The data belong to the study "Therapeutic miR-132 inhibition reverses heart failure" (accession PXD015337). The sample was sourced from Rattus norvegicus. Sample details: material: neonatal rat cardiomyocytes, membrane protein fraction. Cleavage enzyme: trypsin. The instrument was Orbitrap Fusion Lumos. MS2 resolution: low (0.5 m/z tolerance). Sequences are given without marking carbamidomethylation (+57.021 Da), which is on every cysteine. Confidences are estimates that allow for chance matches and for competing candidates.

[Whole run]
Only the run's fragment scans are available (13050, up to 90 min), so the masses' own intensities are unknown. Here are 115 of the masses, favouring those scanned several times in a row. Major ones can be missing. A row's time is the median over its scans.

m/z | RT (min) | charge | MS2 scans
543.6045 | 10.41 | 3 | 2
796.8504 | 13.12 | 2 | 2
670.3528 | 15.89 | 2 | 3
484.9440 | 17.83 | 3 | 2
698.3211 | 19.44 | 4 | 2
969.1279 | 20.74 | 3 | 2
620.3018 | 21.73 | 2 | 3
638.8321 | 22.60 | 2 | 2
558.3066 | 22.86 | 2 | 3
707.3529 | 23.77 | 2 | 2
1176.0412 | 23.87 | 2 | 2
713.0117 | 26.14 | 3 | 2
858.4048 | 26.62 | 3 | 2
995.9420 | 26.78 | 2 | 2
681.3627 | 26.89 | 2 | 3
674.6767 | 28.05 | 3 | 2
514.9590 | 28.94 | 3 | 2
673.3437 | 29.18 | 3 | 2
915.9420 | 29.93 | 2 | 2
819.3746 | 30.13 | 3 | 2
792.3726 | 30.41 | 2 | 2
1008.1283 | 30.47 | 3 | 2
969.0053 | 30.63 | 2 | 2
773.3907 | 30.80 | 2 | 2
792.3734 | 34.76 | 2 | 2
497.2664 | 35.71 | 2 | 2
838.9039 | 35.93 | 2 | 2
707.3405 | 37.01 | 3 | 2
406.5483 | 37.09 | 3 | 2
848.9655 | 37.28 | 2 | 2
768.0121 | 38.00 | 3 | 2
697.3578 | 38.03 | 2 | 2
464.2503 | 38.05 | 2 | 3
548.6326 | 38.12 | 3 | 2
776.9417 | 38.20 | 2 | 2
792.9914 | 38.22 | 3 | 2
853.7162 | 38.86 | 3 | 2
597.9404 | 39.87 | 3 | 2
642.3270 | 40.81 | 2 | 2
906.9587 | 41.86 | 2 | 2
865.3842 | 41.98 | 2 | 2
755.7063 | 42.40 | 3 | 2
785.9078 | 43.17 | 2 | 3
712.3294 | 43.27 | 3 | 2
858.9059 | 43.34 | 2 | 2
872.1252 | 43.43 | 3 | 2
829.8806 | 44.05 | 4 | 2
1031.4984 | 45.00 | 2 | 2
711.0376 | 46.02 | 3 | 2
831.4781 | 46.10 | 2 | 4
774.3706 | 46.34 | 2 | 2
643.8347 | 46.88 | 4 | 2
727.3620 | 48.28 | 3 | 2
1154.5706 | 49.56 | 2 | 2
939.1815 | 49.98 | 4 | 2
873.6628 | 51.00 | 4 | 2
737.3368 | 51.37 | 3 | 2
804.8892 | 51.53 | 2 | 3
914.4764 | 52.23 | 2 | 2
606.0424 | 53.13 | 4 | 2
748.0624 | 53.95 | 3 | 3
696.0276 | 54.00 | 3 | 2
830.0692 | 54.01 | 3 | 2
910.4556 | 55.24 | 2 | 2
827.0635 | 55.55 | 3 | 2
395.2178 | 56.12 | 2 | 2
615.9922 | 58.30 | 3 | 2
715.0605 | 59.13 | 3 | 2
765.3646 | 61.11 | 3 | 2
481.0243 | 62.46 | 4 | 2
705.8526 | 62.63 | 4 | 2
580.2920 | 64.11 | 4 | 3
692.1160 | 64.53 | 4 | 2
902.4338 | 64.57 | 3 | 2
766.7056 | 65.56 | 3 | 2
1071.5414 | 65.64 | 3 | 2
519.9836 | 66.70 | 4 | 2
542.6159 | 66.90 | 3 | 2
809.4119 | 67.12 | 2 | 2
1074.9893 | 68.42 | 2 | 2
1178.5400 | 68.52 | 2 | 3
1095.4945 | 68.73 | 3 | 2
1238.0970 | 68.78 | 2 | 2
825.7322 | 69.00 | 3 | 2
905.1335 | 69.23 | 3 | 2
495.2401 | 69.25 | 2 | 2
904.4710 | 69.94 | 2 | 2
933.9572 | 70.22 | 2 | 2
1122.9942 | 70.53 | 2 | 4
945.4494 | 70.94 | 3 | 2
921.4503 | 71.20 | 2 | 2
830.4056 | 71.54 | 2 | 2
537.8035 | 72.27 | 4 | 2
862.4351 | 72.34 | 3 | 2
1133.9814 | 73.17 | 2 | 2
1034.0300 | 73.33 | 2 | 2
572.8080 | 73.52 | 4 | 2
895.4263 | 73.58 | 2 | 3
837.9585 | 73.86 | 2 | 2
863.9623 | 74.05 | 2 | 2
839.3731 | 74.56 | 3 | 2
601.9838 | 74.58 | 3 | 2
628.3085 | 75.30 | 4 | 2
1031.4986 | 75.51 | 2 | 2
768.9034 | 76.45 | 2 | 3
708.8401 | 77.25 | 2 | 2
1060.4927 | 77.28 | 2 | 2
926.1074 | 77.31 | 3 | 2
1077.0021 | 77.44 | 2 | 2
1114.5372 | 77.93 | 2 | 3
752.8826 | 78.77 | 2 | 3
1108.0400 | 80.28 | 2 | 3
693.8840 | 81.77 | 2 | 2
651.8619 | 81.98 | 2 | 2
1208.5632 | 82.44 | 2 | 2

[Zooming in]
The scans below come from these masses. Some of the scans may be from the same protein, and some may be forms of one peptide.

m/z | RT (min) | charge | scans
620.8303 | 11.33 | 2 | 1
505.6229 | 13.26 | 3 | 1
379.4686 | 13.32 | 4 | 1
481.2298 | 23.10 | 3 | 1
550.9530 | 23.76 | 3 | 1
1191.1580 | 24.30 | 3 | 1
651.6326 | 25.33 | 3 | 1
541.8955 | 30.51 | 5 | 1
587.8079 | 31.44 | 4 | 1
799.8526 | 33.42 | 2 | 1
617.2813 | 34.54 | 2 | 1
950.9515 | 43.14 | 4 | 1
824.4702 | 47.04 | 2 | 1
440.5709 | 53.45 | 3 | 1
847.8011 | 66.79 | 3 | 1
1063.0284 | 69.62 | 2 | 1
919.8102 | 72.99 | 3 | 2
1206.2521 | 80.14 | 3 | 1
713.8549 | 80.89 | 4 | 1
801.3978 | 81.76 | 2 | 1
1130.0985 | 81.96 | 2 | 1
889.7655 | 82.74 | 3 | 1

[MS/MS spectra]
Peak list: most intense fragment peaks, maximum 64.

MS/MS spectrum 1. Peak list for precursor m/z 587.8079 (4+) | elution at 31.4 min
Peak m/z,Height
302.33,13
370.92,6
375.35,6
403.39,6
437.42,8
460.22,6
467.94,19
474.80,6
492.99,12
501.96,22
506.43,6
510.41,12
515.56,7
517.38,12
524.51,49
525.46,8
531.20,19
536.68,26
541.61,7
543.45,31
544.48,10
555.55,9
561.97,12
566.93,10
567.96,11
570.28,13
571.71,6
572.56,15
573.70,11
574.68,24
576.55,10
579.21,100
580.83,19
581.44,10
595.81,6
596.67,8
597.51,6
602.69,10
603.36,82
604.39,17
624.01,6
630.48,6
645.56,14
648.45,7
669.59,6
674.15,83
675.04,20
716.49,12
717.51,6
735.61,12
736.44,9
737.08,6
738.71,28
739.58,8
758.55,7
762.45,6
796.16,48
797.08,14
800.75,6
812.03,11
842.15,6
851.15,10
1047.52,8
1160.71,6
Fragment ions: y5 517.38; y6 648.45; y7++ 375.35; y11++ 595.81; y12++ 645.56; y13++ 674.15; y14++ 738.71; y15++ 796.16; y15+++ 531.20; y19+++ 669.59; b5 543.45; b6 630.48; b7 758.55; b8++ 437.42; b9++ 501.96; b15++ 800.75; y14+++ or b9-H2O++ 492.99; b16++ or y16-H2O++ 851.15; b5 13C 544.48
Possible identities:
1. KTITVSQDEGVRPSTTMEGLAK - 0.99

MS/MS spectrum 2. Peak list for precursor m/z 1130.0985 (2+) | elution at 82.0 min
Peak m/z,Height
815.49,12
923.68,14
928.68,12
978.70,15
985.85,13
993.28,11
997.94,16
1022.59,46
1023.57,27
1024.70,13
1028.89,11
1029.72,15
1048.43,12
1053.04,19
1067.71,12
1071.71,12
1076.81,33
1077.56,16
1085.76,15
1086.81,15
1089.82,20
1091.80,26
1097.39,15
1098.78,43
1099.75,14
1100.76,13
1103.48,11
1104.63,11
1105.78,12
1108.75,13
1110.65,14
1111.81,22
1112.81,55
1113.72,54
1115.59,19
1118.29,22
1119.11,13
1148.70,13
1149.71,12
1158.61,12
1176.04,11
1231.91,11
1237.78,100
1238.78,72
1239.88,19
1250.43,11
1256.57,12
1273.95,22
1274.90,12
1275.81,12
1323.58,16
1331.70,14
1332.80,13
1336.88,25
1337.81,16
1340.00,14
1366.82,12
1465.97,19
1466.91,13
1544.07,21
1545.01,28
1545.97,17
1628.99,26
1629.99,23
Fragment ions: y8 815.49; y9 928.68; y12 1237.78; y13 1336.88; y14 1465.97; y15 1628.99; b8 923.68; b9 1022.59; b9 13C 1023.57; y12 13C 1238.78; y13 13C 1337.81; y14 13C 1466.91; y15 13C 1629.99
Possible identities:
1. FLEAGIYEVPIVITDSGNPPK - 0.90

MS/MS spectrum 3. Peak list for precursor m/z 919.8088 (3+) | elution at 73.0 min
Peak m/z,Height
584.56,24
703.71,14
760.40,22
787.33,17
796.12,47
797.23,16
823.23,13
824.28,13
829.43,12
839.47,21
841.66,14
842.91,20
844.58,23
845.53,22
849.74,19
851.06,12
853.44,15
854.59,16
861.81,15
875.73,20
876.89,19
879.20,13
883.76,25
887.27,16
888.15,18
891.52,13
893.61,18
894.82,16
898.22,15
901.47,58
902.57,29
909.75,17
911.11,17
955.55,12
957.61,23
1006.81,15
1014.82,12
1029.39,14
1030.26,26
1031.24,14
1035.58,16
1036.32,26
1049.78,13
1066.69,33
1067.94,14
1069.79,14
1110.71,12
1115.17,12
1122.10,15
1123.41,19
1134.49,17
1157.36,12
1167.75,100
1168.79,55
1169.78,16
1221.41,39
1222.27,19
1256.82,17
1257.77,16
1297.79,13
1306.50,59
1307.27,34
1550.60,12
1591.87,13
Fragment ions: y9 957.61; y11 1167.75; b14++ 760.40; b15++ 796.12; b23++ 1221.41; b24++ 1256.82; b25++ 1306.50; b8-NH3 829.43; y11++ or b6-H2O 584.56; y8 or b16++ 844.58; y11 13C 1168.79
Possible identities:
1. ASFKPAEDSCALELAPILDNQAVAVK - 0.90

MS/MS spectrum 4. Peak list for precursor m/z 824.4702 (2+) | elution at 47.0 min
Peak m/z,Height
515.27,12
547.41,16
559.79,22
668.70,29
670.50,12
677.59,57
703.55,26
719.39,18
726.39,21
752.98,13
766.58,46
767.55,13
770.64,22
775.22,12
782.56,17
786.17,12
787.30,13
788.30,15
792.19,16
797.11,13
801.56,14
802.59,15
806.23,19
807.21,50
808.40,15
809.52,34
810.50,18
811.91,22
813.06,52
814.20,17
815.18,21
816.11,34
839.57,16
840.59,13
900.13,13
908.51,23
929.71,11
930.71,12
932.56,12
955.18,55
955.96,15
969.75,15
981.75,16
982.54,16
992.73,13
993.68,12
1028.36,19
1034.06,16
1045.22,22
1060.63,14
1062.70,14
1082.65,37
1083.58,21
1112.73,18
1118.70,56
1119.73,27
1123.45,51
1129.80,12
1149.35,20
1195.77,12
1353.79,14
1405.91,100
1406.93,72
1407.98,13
Fragment ions: y5 547.41; y7 719.39; y10 1082.65; y11 1195.77; y13 1405.91; y13++ 703.55; b8 929.71; y13 13C 1406.93
Possible identities:
1. NKPLITYVGDSTVLK - 0.99

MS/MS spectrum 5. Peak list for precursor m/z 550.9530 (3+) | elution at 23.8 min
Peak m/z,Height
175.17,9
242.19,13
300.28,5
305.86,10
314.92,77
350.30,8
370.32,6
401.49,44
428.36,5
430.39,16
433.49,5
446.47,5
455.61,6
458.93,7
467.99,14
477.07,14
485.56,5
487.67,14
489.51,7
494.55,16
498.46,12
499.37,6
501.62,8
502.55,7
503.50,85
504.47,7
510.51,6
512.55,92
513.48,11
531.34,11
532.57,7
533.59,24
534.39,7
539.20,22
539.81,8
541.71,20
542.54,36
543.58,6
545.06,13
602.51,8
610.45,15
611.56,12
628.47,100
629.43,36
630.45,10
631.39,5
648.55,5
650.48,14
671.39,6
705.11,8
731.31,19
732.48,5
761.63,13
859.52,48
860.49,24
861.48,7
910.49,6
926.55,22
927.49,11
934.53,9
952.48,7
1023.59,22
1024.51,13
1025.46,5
Fragment ions: y1 175.17; y4 430.39; y5 531.34; y6 628.47; y6++ 314.92; y7++ 350.30; b8++ 433.49; b9 952.48; b9++ 477.07; b10 1023.59; b10++ 512.55; y6-H2O 610.45; y11-H2O++ 542.54; b9-H2O 934.53; b9-H2O++ 467.99; b10-H2O++ 503.50; b12-H2O++ 602.51; prec-H2O+++ 545.06; y6 13C 629.43; b10 13C 1024.51
Possible identities:
1. IIGHEEDASAPTGVVR - 0.90

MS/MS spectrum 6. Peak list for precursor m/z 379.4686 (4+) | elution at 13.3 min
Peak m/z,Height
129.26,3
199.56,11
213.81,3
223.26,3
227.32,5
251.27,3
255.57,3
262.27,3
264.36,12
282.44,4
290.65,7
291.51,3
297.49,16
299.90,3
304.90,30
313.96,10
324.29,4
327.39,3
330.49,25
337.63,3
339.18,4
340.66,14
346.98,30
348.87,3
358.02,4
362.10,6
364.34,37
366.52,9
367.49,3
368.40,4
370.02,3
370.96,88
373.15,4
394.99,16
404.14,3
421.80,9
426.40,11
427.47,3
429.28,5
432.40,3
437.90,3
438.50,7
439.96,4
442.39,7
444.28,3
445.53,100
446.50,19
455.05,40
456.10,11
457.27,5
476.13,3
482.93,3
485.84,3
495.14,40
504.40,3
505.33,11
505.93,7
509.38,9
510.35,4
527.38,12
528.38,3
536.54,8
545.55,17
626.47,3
Fragment ions: y6++ 394.99; y7++ 445.53; y7+++ 297.49; y8++ 495.14; y8+++ 330.49; y9++ 545.55; b4 426.40; b5 527.38; b5++ 264.36; b6 626.47; b6++ 313.96; b7++ 364.34; b5-H2O 509.38; b6-H2O++ 304.90; b4 13C 427.47; b5 13C 528.38
Possible identities:
1. KTPVTVTLKENER - 0.98

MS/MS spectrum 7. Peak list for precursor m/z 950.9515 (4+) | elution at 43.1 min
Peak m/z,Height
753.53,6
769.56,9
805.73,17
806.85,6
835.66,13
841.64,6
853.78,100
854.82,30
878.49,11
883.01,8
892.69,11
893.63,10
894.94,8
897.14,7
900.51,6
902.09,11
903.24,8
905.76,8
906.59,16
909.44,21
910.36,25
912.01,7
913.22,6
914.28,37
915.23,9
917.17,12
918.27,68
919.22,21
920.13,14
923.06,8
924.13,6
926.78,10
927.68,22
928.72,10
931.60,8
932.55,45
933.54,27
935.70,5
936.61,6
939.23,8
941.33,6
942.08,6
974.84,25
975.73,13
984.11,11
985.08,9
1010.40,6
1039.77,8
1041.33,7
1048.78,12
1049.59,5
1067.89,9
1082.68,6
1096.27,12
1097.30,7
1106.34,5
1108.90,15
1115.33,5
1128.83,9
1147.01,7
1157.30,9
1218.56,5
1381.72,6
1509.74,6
Fragment ions: y11 1128.83; y15++ 769.56; y17++ 853.78; y21++ 1067.89; y22++ 1096.27; b8 753.53; b15 1381.72; b17 1509.74; b21++ 927.68; b22++ 984.11; b23++ 1048.78; b20-H2O++ 883.01; y18++ or b21-H2O++ 918.27; y19++ or b22-H2O++ 974.84
Possible identities:
1. GEGESPPVNGADEAAGATGDAIEPAPPSQEAEAKGEVAPK - 0.90

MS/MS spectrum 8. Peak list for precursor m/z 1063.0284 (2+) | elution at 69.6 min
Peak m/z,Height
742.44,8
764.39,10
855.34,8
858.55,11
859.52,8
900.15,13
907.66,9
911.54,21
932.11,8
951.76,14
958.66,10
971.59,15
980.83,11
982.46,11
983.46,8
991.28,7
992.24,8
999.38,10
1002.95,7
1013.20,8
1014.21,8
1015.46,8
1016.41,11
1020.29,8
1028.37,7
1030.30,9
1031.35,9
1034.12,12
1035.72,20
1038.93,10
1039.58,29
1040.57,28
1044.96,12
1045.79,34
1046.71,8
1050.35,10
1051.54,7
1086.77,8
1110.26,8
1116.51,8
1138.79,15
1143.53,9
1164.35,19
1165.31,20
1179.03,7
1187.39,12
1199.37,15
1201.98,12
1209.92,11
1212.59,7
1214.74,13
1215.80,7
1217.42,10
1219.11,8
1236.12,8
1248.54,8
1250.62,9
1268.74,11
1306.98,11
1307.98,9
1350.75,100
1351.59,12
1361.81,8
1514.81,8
Fragment ions: y7 764.39; y8 911.54; y9 982.46; y10 1039.58; y12 1268.74; y14 1514.81; b7 742.44; b9 958.66; b10 1086.77; b11 1143.53; b12 1214.74; b13 1361.81; y9 13C 983.46; b12 13C 1215.80
Possible identities:
1. EVAVVLMDTQGAFDSQSTVK - 0.90

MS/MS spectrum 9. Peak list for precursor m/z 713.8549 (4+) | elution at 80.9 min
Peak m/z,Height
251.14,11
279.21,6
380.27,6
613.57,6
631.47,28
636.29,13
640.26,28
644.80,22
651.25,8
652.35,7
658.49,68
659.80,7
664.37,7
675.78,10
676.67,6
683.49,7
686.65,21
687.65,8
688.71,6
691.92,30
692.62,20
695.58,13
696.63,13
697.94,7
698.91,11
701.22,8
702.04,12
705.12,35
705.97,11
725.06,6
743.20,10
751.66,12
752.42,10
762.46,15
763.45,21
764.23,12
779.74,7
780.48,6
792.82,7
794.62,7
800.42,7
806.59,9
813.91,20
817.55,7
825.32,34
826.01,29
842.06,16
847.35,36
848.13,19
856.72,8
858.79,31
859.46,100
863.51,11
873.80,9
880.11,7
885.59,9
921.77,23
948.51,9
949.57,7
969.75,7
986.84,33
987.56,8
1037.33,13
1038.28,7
Fragment ions: y6 631.47; y13++ 686.65; y14++ 743.20; y18++ 986.84; y18+++ 658.49; y19++ 1037.33; y19+++ 691.92; y23+++ 825.32; y24+++ 858.79; b2 279.21; b3 380.27; b7 780.48; b15-H2O++ 817.55; a2 251.14; y16++ or b16-H2O++ 873.80
Possible identities:
1. DYTGEDVTPENFLAVLRGDEEAVKGK - 0.90

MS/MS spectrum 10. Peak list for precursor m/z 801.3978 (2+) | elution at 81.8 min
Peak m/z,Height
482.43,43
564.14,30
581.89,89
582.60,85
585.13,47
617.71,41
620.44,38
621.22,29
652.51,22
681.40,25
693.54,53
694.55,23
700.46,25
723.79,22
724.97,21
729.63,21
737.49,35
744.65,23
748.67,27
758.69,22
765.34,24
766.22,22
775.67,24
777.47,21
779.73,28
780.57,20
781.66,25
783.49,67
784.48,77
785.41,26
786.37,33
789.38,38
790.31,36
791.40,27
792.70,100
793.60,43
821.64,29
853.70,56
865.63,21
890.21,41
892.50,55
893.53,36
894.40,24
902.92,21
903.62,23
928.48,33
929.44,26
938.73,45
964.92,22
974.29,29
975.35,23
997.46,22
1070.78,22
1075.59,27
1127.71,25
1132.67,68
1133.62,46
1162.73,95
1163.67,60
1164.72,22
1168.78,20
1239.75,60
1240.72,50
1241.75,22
Fragment ions: y6 652.51; y8 928.48; y9 1075.59; y10 1132.67; prec-H2O++ 792.70; y10 13C 1133.62
Possible identities:
1. LAGDLGFEFFEASAK - 0.90

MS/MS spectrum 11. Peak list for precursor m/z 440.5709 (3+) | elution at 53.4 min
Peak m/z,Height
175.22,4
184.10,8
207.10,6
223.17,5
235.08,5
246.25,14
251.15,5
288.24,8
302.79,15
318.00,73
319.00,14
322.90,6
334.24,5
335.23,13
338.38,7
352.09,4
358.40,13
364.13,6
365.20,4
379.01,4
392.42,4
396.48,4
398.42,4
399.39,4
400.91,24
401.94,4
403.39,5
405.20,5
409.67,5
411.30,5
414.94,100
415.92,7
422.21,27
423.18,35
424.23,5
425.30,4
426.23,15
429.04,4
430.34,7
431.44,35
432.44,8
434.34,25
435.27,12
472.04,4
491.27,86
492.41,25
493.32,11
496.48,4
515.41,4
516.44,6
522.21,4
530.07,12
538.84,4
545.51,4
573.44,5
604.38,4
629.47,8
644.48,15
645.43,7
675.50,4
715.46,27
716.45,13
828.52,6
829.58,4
Fragment ions: y1 175.22; y2 335.23; y3 434.34; y4 491.27; y4++ 246.25; y5 604.38; y5++ 302.79; y6 675.50; y6++ 338.38; b4 515.41; b5 644.48; b6 715.46; b6++ 358.40; b7 828.52; b7++ 414.94; y4 13C 492.41; b5 13C 645.43; b6 13C 716.45
Possible identities:
1. KSWIEALGVCR with an M+1 precursor - 0.90

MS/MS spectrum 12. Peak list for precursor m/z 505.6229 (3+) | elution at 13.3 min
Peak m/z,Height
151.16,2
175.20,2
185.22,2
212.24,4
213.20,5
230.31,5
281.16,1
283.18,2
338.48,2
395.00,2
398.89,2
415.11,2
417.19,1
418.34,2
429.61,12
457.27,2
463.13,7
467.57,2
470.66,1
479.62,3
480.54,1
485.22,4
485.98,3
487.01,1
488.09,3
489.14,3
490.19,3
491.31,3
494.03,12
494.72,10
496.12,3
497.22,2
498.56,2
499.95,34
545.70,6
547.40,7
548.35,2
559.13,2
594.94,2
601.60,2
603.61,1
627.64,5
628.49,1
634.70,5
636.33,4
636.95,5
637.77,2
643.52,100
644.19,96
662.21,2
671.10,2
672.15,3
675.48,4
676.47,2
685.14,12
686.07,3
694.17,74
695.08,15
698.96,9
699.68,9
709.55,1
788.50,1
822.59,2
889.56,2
Fragment ions: y1 175.20; y3 418.34; y4 547.40; y5 675.48; y8++ 494.72; y9++ 545.70; y10++ 594.94; y11++ 643.52; y11+++ 429.61; y12++ 694.17; b2 230.31; y12-H2O++ 685.14; b2-H2O 212.24; b2-NH3 213.20; b8-H2O 822.59; prec-H2O+++ 499.95; y4 13C 548.35; y5 13C 676.47
Possible identities:
1. KTPVTVTLKENER - 0.99

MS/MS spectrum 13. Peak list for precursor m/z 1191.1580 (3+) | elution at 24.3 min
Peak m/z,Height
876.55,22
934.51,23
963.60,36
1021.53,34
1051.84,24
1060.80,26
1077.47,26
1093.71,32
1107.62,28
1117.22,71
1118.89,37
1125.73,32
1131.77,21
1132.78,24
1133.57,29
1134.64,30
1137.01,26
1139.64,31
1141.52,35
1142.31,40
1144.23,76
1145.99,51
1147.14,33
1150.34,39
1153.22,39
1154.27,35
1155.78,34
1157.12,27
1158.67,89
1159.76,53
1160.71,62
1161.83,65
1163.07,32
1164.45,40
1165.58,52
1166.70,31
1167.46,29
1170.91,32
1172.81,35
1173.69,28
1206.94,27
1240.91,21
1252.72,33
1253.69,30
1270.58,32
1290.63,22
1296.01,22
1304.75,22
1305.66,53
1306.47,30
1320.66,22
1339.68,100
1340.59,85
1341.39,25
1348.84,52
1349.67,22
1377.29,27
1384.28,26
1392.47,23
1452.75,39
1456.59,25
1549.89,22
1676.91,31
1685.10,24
Fragment ions: y9 934.51; y10 1021.53; y12 1252.72; y13 1339.68; y14 1452.75; y21++ 1141.52; y25++ 1348.84; y26++ 1392.47; b10 876.55; b11 963.60; b13 1161.83; b14 1290.63; b17 1676.91; b22++ 1117.22; b23++ 1160.71; b27++ 1377.29; b33++ 1685.10; y21-H2O++ 1132.78; b21-H2O++ 1051.84; b21++ or b12 1060.80; y12 13C 1253.69; y13 13C 1340.59
Possible identities:
1. KEGGGDSSASSPTEEEQEQGEISACSDEGTAQEGK - 0.90

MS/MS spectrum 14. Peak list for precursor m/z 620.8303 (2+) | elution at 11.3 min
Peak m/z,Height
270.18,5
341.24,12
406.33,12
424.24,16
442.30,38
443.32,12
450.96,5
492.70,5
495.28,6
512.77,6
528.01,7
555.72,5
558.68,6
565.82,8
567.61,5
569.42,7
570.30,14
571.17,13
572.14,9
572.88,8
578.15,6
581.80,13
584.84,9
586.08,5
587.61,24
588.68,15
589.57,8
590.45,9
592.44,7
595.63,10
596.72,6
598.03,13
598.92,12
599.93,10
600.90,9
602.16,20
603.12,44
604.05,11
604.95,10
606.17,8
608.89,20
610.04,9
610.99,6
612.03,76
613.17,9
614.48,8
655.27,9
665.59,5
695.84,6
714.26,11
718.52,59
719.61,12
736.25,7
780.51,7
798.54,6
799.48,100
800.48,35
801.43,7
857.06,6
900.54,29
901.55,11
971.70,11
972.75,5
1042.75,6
Fragment ions: y4 443.32; y8 799.48; y9 900.54; y9++ 450.96; y10 971.70; y11 1042.75; y12++ 570.30; b3 270.18; b4 341.24; b5 442.30; b9 798.54; b5-H2O 424.24; b7-H2O 592.44; b9-H2O 780.51; prec-H2O++ 612.03; y8 13C 800.48; y9 13C 901.55; y10 13C 972.75
Possible identities:
1. TPAATPASTPAQK - 0.99

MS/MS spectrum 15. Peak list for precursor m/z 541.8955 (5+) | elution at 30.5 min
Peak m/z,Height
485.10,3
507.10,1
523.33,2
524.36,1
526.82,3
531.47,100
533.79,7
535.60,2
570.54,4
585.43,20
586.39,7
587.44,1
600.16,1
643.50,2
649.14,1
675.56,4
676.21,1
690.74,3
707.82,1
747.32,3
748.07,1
Fragment ions: b5 585.43
Possible identities:
1. LLRSDPPEAHVTLHPRPEGDVTLR - 0.60
2. other - 0.40

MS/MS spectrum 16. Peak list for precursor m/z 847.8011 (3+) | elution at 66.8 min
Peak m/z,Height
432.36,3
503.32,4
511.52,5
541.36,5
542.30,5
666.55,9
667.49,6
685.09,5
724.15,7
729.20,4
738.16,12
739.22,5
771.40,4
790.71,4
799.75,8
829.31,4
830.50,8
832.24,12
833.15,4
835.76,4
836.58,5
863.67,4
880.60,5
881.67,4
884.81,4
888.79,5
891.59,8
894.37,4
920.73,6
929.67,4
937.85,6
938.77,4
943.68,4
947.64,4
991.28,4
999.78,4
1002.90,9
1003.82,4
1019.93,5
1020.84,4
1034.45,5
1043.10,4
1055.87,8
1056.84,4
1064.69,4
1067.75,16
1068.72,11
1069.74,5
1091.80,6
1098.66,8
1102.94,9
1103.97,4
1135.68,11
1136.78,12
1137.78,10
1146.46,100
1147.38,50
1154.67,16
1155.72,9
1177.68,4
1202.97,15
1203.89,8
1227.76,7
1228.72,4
Fragment ions: y4 503.32; y11 1154.67; y21++ 1146.46; y22++ 1202.97; b10 1177.68; y11 13C 1155.72
Possible identities:
1. HLPEQESVTRIPVLAPTAVQAER - 0.90

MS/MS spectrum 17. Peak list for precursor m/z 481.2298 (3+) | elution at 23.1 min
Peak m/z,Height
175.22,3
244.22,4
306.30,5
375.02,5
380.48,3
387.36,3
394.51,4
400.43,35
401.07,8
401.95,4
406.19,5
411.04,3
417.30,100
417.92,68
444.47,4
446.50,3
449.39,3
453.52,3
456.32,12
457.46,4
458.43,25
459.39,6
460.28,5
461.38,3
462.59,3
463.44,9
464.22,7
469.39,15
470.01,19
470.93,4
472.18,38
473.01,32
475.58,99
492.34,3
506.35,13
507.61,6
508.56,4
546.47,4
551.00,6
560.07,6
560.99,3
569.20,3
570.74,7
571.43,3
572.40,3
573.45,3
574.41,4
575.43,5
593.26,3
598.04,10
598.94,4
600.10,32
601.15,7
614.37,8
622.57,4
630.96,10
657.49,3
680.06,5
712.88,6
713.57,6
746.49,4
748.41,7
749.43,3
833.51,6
Fragment ions: y4 470.01; b5 600.10; y4 13C 470.93; b5 13C 601.15
Possible identities:
1. KPDQMEGWEPPK - 0.95

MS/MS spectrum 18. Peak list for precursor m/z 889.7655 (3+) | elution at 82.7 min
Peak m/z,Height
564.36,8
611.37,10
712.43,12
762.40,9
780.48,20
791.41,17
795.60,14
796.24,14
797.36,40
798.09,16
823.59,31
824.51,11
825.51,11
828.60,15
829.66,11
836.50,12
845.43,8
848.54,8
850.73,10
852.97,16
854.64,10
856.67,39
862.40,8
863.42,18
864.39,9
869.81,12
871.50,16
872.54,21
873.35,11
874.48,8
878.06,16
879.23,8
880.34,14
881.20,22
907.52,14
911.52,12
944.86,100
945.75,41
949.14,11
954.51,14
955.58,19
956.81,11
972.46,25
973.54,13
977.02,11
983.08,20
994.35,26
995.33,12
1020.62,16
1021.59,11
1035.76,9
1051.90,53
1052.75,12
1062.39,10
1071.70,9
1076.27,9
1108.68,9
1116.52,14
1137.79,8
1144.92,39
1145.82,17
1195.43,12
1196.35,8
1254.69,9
Fragment ions: y15++ 845.43; y15+++ 564.36; y17++ 944.86; y18++ 994.35; y19++ 1051.90; y21++ 1144.92; y22++ 1195.43; y22+++ 797.36; b8-H2O 863.42; b8-H2O 13C 864.39
Possible identities:
1. DYTGEDVTPENFLAVLRGDEEAVK - 0.90

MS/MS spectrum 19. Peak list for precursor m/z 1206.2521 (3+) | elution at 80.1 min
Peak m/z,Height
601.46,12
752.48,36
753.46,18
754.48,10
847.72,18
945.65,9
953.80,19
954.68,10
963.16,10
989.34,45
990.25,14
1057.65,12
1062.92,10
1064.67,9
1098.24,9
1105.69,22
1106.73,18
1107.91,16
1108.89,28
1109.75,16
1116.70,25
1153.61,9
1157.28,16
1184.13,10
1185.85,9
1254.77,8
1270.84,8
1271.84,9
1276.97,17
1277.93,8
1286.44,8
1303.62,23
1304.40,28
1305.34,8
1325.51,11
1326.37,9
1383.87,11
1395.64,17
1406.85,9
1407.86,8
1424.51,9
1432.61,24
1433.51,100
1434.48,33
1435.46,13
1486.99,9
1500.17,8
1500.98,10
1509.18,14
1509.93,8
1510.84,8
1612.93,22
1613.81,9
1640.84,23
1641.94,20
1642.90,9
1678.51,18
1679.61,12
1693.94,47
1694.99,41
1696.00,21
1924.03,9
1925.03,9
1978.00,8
Fragment ions: y5 601.46; y10 1105.69; y13 1509.93; y15 1693.94; y15++ 847.72; y18++ 989.34; y19++ 1062.92; b13 1406.85; b15 1640.84; b18 1924.03; b28++ 1509.18; b31++ 1678.51; b18-H2O++ 953.80; b30-H2O++ or a15 1612.93; y10 13C 1106.73; b13 13C 1407.86; y13 13C 1510.84; b15 13C 1641.94; b18 13C 1925.03
Possible identities:
1. MPETSTHNAPLNLSFPSVPSYQIGCSSLPEISR - 0.90

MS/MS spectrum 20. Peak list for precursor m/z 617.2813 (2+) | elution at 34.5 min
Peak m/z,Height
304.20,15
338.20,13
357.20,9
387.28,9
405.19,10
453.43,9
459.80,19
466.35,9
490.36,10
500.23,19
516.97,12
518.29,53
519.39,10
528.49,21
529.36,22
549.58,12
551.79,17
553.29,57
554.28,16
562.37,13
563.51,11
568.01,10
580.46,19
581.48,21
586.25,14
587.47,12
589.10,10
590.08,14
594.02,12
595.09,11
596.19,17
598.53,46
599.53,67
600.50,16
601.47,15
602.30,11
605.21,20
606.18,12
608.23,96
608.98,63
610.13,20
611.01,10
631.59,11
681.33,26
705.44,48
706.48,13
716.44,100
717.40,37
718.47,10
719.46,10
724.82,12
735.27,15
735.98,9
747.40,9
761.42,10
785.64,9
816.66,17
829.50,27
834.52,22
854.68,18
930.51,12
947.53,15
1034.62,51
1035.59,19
Fragment ions: y2 338.20; y3 466.35; y4 553.29; y5 716.44; y6 829.50; y7 930.51; y9++ 551.79; b3 304.20; b4 405.19; b5 518.29; b6 681.33; b4-H2O 387.28; b5-H2O 500.23; prec-H2O++ 608.23; b5 13C 519.39; y4 13C 554.28; y5 13C 717.40
Possible identities:
1. MGDTLYSQYR - 0.99

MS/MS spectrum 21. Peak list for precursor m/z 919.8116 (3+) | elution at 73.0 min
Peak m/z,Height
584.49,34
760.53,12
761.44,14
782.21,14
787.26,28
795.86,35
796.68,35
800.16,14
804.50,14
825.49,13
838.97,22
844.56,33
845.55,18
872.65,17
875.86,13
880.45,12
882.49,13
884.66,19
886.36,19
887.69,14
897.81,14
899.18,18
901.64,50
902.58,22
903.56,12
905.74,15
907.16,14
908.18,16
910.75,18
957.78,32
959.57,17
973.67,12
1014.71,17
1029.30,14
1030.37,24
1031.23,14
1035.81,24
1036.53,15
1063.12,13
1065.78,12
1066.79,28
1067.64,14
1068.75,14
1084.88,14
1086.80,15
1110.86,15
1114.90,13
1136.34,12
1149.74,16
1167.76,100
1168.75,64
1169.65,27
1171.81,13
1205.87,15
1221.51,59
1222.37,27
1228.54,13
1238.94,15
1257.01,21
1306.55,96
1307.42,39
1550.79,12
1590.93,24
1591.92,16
Same precursor as scan 3 and at about the same time. The peaks in common include that scan's b14++, b15++, b23++, b24++, b25++ and y11.
Fragment ions: y8 844.56; y11 1167.76; y12 1238.94; b14++ 760.53; b15 1590.93; b15++ 795.86; b21++ 1136.34; b22++ 1171.81; b23++ 1221.51; b24++ 1257.01; b25++ 1306.55; y11-H2O 1149.74; y11++ or b6-H2O 584.49; y9 or b18++ 957.78; y8 13C 845.55; y11 13C 1168.75; b15 13C 1591.92
Possible identities:
1. ASFKPAEDSCALELAPILDNQAVAVK - 0.90

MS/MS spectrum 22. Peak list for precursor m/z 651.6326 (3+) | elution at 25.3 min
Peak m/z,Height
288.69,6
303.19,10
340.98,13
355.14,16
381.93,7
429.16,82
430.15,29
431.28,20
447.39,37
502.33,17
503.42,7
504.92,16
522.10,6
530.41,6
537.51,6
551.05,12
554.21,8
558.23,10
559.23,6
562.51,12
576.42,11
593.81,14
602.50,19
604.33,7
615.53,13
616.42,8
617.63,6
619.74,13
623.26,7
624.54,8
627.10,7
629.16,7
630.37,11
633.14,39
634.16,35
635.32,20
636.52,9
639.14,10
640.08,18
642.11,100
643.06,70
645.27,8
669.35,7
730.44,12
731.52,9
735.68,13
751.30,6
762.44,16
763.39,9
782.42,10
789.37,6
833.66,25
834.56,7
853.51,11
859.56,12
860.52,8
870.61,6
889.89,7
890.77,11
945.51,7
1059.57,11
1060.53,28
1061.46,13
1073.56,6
Fragment ions: y2 303.19; y4 576.42; y4++ 288.69; y6 762.44; y6++ 381.93; y7++ 447.39; y8++ 504.92; y9++ 562.51; y10++ 619.74; y14++ 833.66; b9 945.51; b10 1060.53; y4-H2O 558.23; y15+++ or b16+++ 593.81; y6 13C 763.39; b10 13C 1061.46
Possible identities:
1. SSLGVRDDDDMGECLKR - 0.99

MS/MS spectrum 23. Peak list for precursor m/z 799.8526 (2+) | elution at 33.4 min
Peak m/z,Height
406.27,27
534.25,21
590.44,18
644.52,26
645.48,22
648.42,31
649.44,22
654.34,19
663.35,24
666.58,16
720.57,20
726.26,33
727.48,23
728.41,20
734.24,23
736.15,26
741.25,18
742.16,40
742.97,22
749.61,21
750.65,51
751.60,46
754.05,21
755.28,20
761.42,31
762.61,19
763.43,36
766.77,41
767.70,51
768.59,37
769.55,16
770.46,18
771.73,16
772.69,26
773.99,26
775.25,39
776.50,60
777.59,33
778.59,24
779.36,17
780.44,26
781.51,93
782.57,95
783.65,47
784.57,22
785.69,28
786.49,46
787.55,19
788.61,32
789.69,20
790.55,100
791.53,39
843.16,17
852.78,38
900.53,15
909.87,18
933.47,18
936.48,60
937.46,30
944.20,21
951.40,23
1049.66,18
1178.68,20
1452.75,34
Fragment ions: y3 406.27; y4 534.25; y5 648.42; y6 776.50; y7 936.48; y8 1049.66; y9 1178.68; y10++ 654.34; y12++ 771.73; b6 663.35; b8 951.40; b12 1452.75; b8-H2O 933.47; prec-H2O++ 790.55; y6 13C 777.59; y7 13C 937.46
Possible identities:
1. GSFEELCQNQCVK - 0.99

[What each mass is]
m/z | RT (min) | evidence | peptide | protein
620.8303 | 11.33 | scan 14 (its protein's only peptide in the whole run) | TPAATPASTPAQK | Xrcc1 (rests on one peptide)
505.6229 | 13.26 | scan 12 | KTPVTVTLKENER | Hyou1
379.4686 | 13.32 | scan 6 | KTPVTVTLKENER | Hyou1
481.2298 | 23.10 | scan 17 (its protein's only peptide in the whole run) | KPDQMEGWEPPK | Tdrp (rests on one peptide)
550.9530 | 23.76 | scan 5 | IIGHEEDASAPTGVVR | Irgm
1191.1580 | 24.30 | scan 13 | KEGGGDSSASSPTEEEQEQGEISACSDEGTAQEGK | Marcksl1
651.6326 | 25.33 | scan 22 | SSLGVRDDDDMGECLKR | Irgm
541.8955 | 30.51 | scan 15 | LLRSDPPEAHVTLHPRPEGDVTLR (uncertain) | RT1 class I histocompatibility antigen, AA alpha chain (P16391) (or a close relative), if the peptide is right
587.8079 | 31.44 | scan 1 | KTITVSQDEGVRPSTTMEGLAK | Acaa1a (or a close relative)
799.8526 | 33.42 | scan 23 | GSFEELCQNQCVK | Acsl5
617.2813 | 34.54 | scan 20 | MGDTLYSQYR | Emb
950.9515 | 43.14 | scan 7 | GEGESPPVNGADEAAGATGDAIEPAPPSQEAEAKGEVAPK | Marcksl1
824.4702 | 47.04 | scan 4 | NKPLITYVGDSTVLK | Emb
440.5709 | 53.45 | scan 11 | KSWIEALGVCR with an M+1 precursor | Mrc2
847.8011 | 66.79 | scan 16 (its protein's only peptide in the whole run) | HLPEQESVTRIPVLAPTAVQAER | Growth hormone-regulated TBC protein 1 (Q6TXE7) (rests on one peptide)
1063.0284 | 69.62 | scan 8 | EVAVVLMDTQGAFDSQSTVK | Atl3
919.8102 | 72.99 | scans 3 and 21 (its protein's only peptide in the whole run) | ASFKPAEDSCALELAPILDNQAVAVK | Podxl (rests on one peptide)
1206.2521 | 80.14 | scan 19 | MPETSTHNAPLNLSFPSVPSYQIGCSSLPEISR | Irgm
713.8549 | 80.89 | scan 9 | DYTGEDVTPENFLAVLRGDEEAVKGK | Lgmn
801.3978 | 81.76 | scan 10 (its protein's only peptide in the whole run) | LAGDLGFEFFEASAK | Rab3d (rests on one peptide)
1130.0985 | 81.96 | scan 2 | FLEAGIYEVPIVITDSGNPPK | Cdh2
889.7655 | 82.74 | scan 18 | DYTGEDVTPENFLAVLRGDEEAVK | Lgmn

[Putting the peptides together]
- Scans 4 and 20: 2 peptides of Embigin (Emb, O88775). These scans cover residues 121-130 and 165-179 of its 328 residues.
- Scans 5, 19 and 22: 3 peptides of Immunity-related GTPase family M protein (Irgm, Q6AYC2). These scans cover residues 17-49, 100-115 and 292-308 of its 411 residues.
- Scans 7 and 13: 2 peptides of MARCKS-related protein (Marcksl1, Q9EPH2). These scans cover residues 44-83 and 110-144 of its 199 residues.
- Scans 9 and 18: 2 peptides of Legumain (Lgmn, Q9R0J8). These scans cover residues 104-129 of its 435 residues.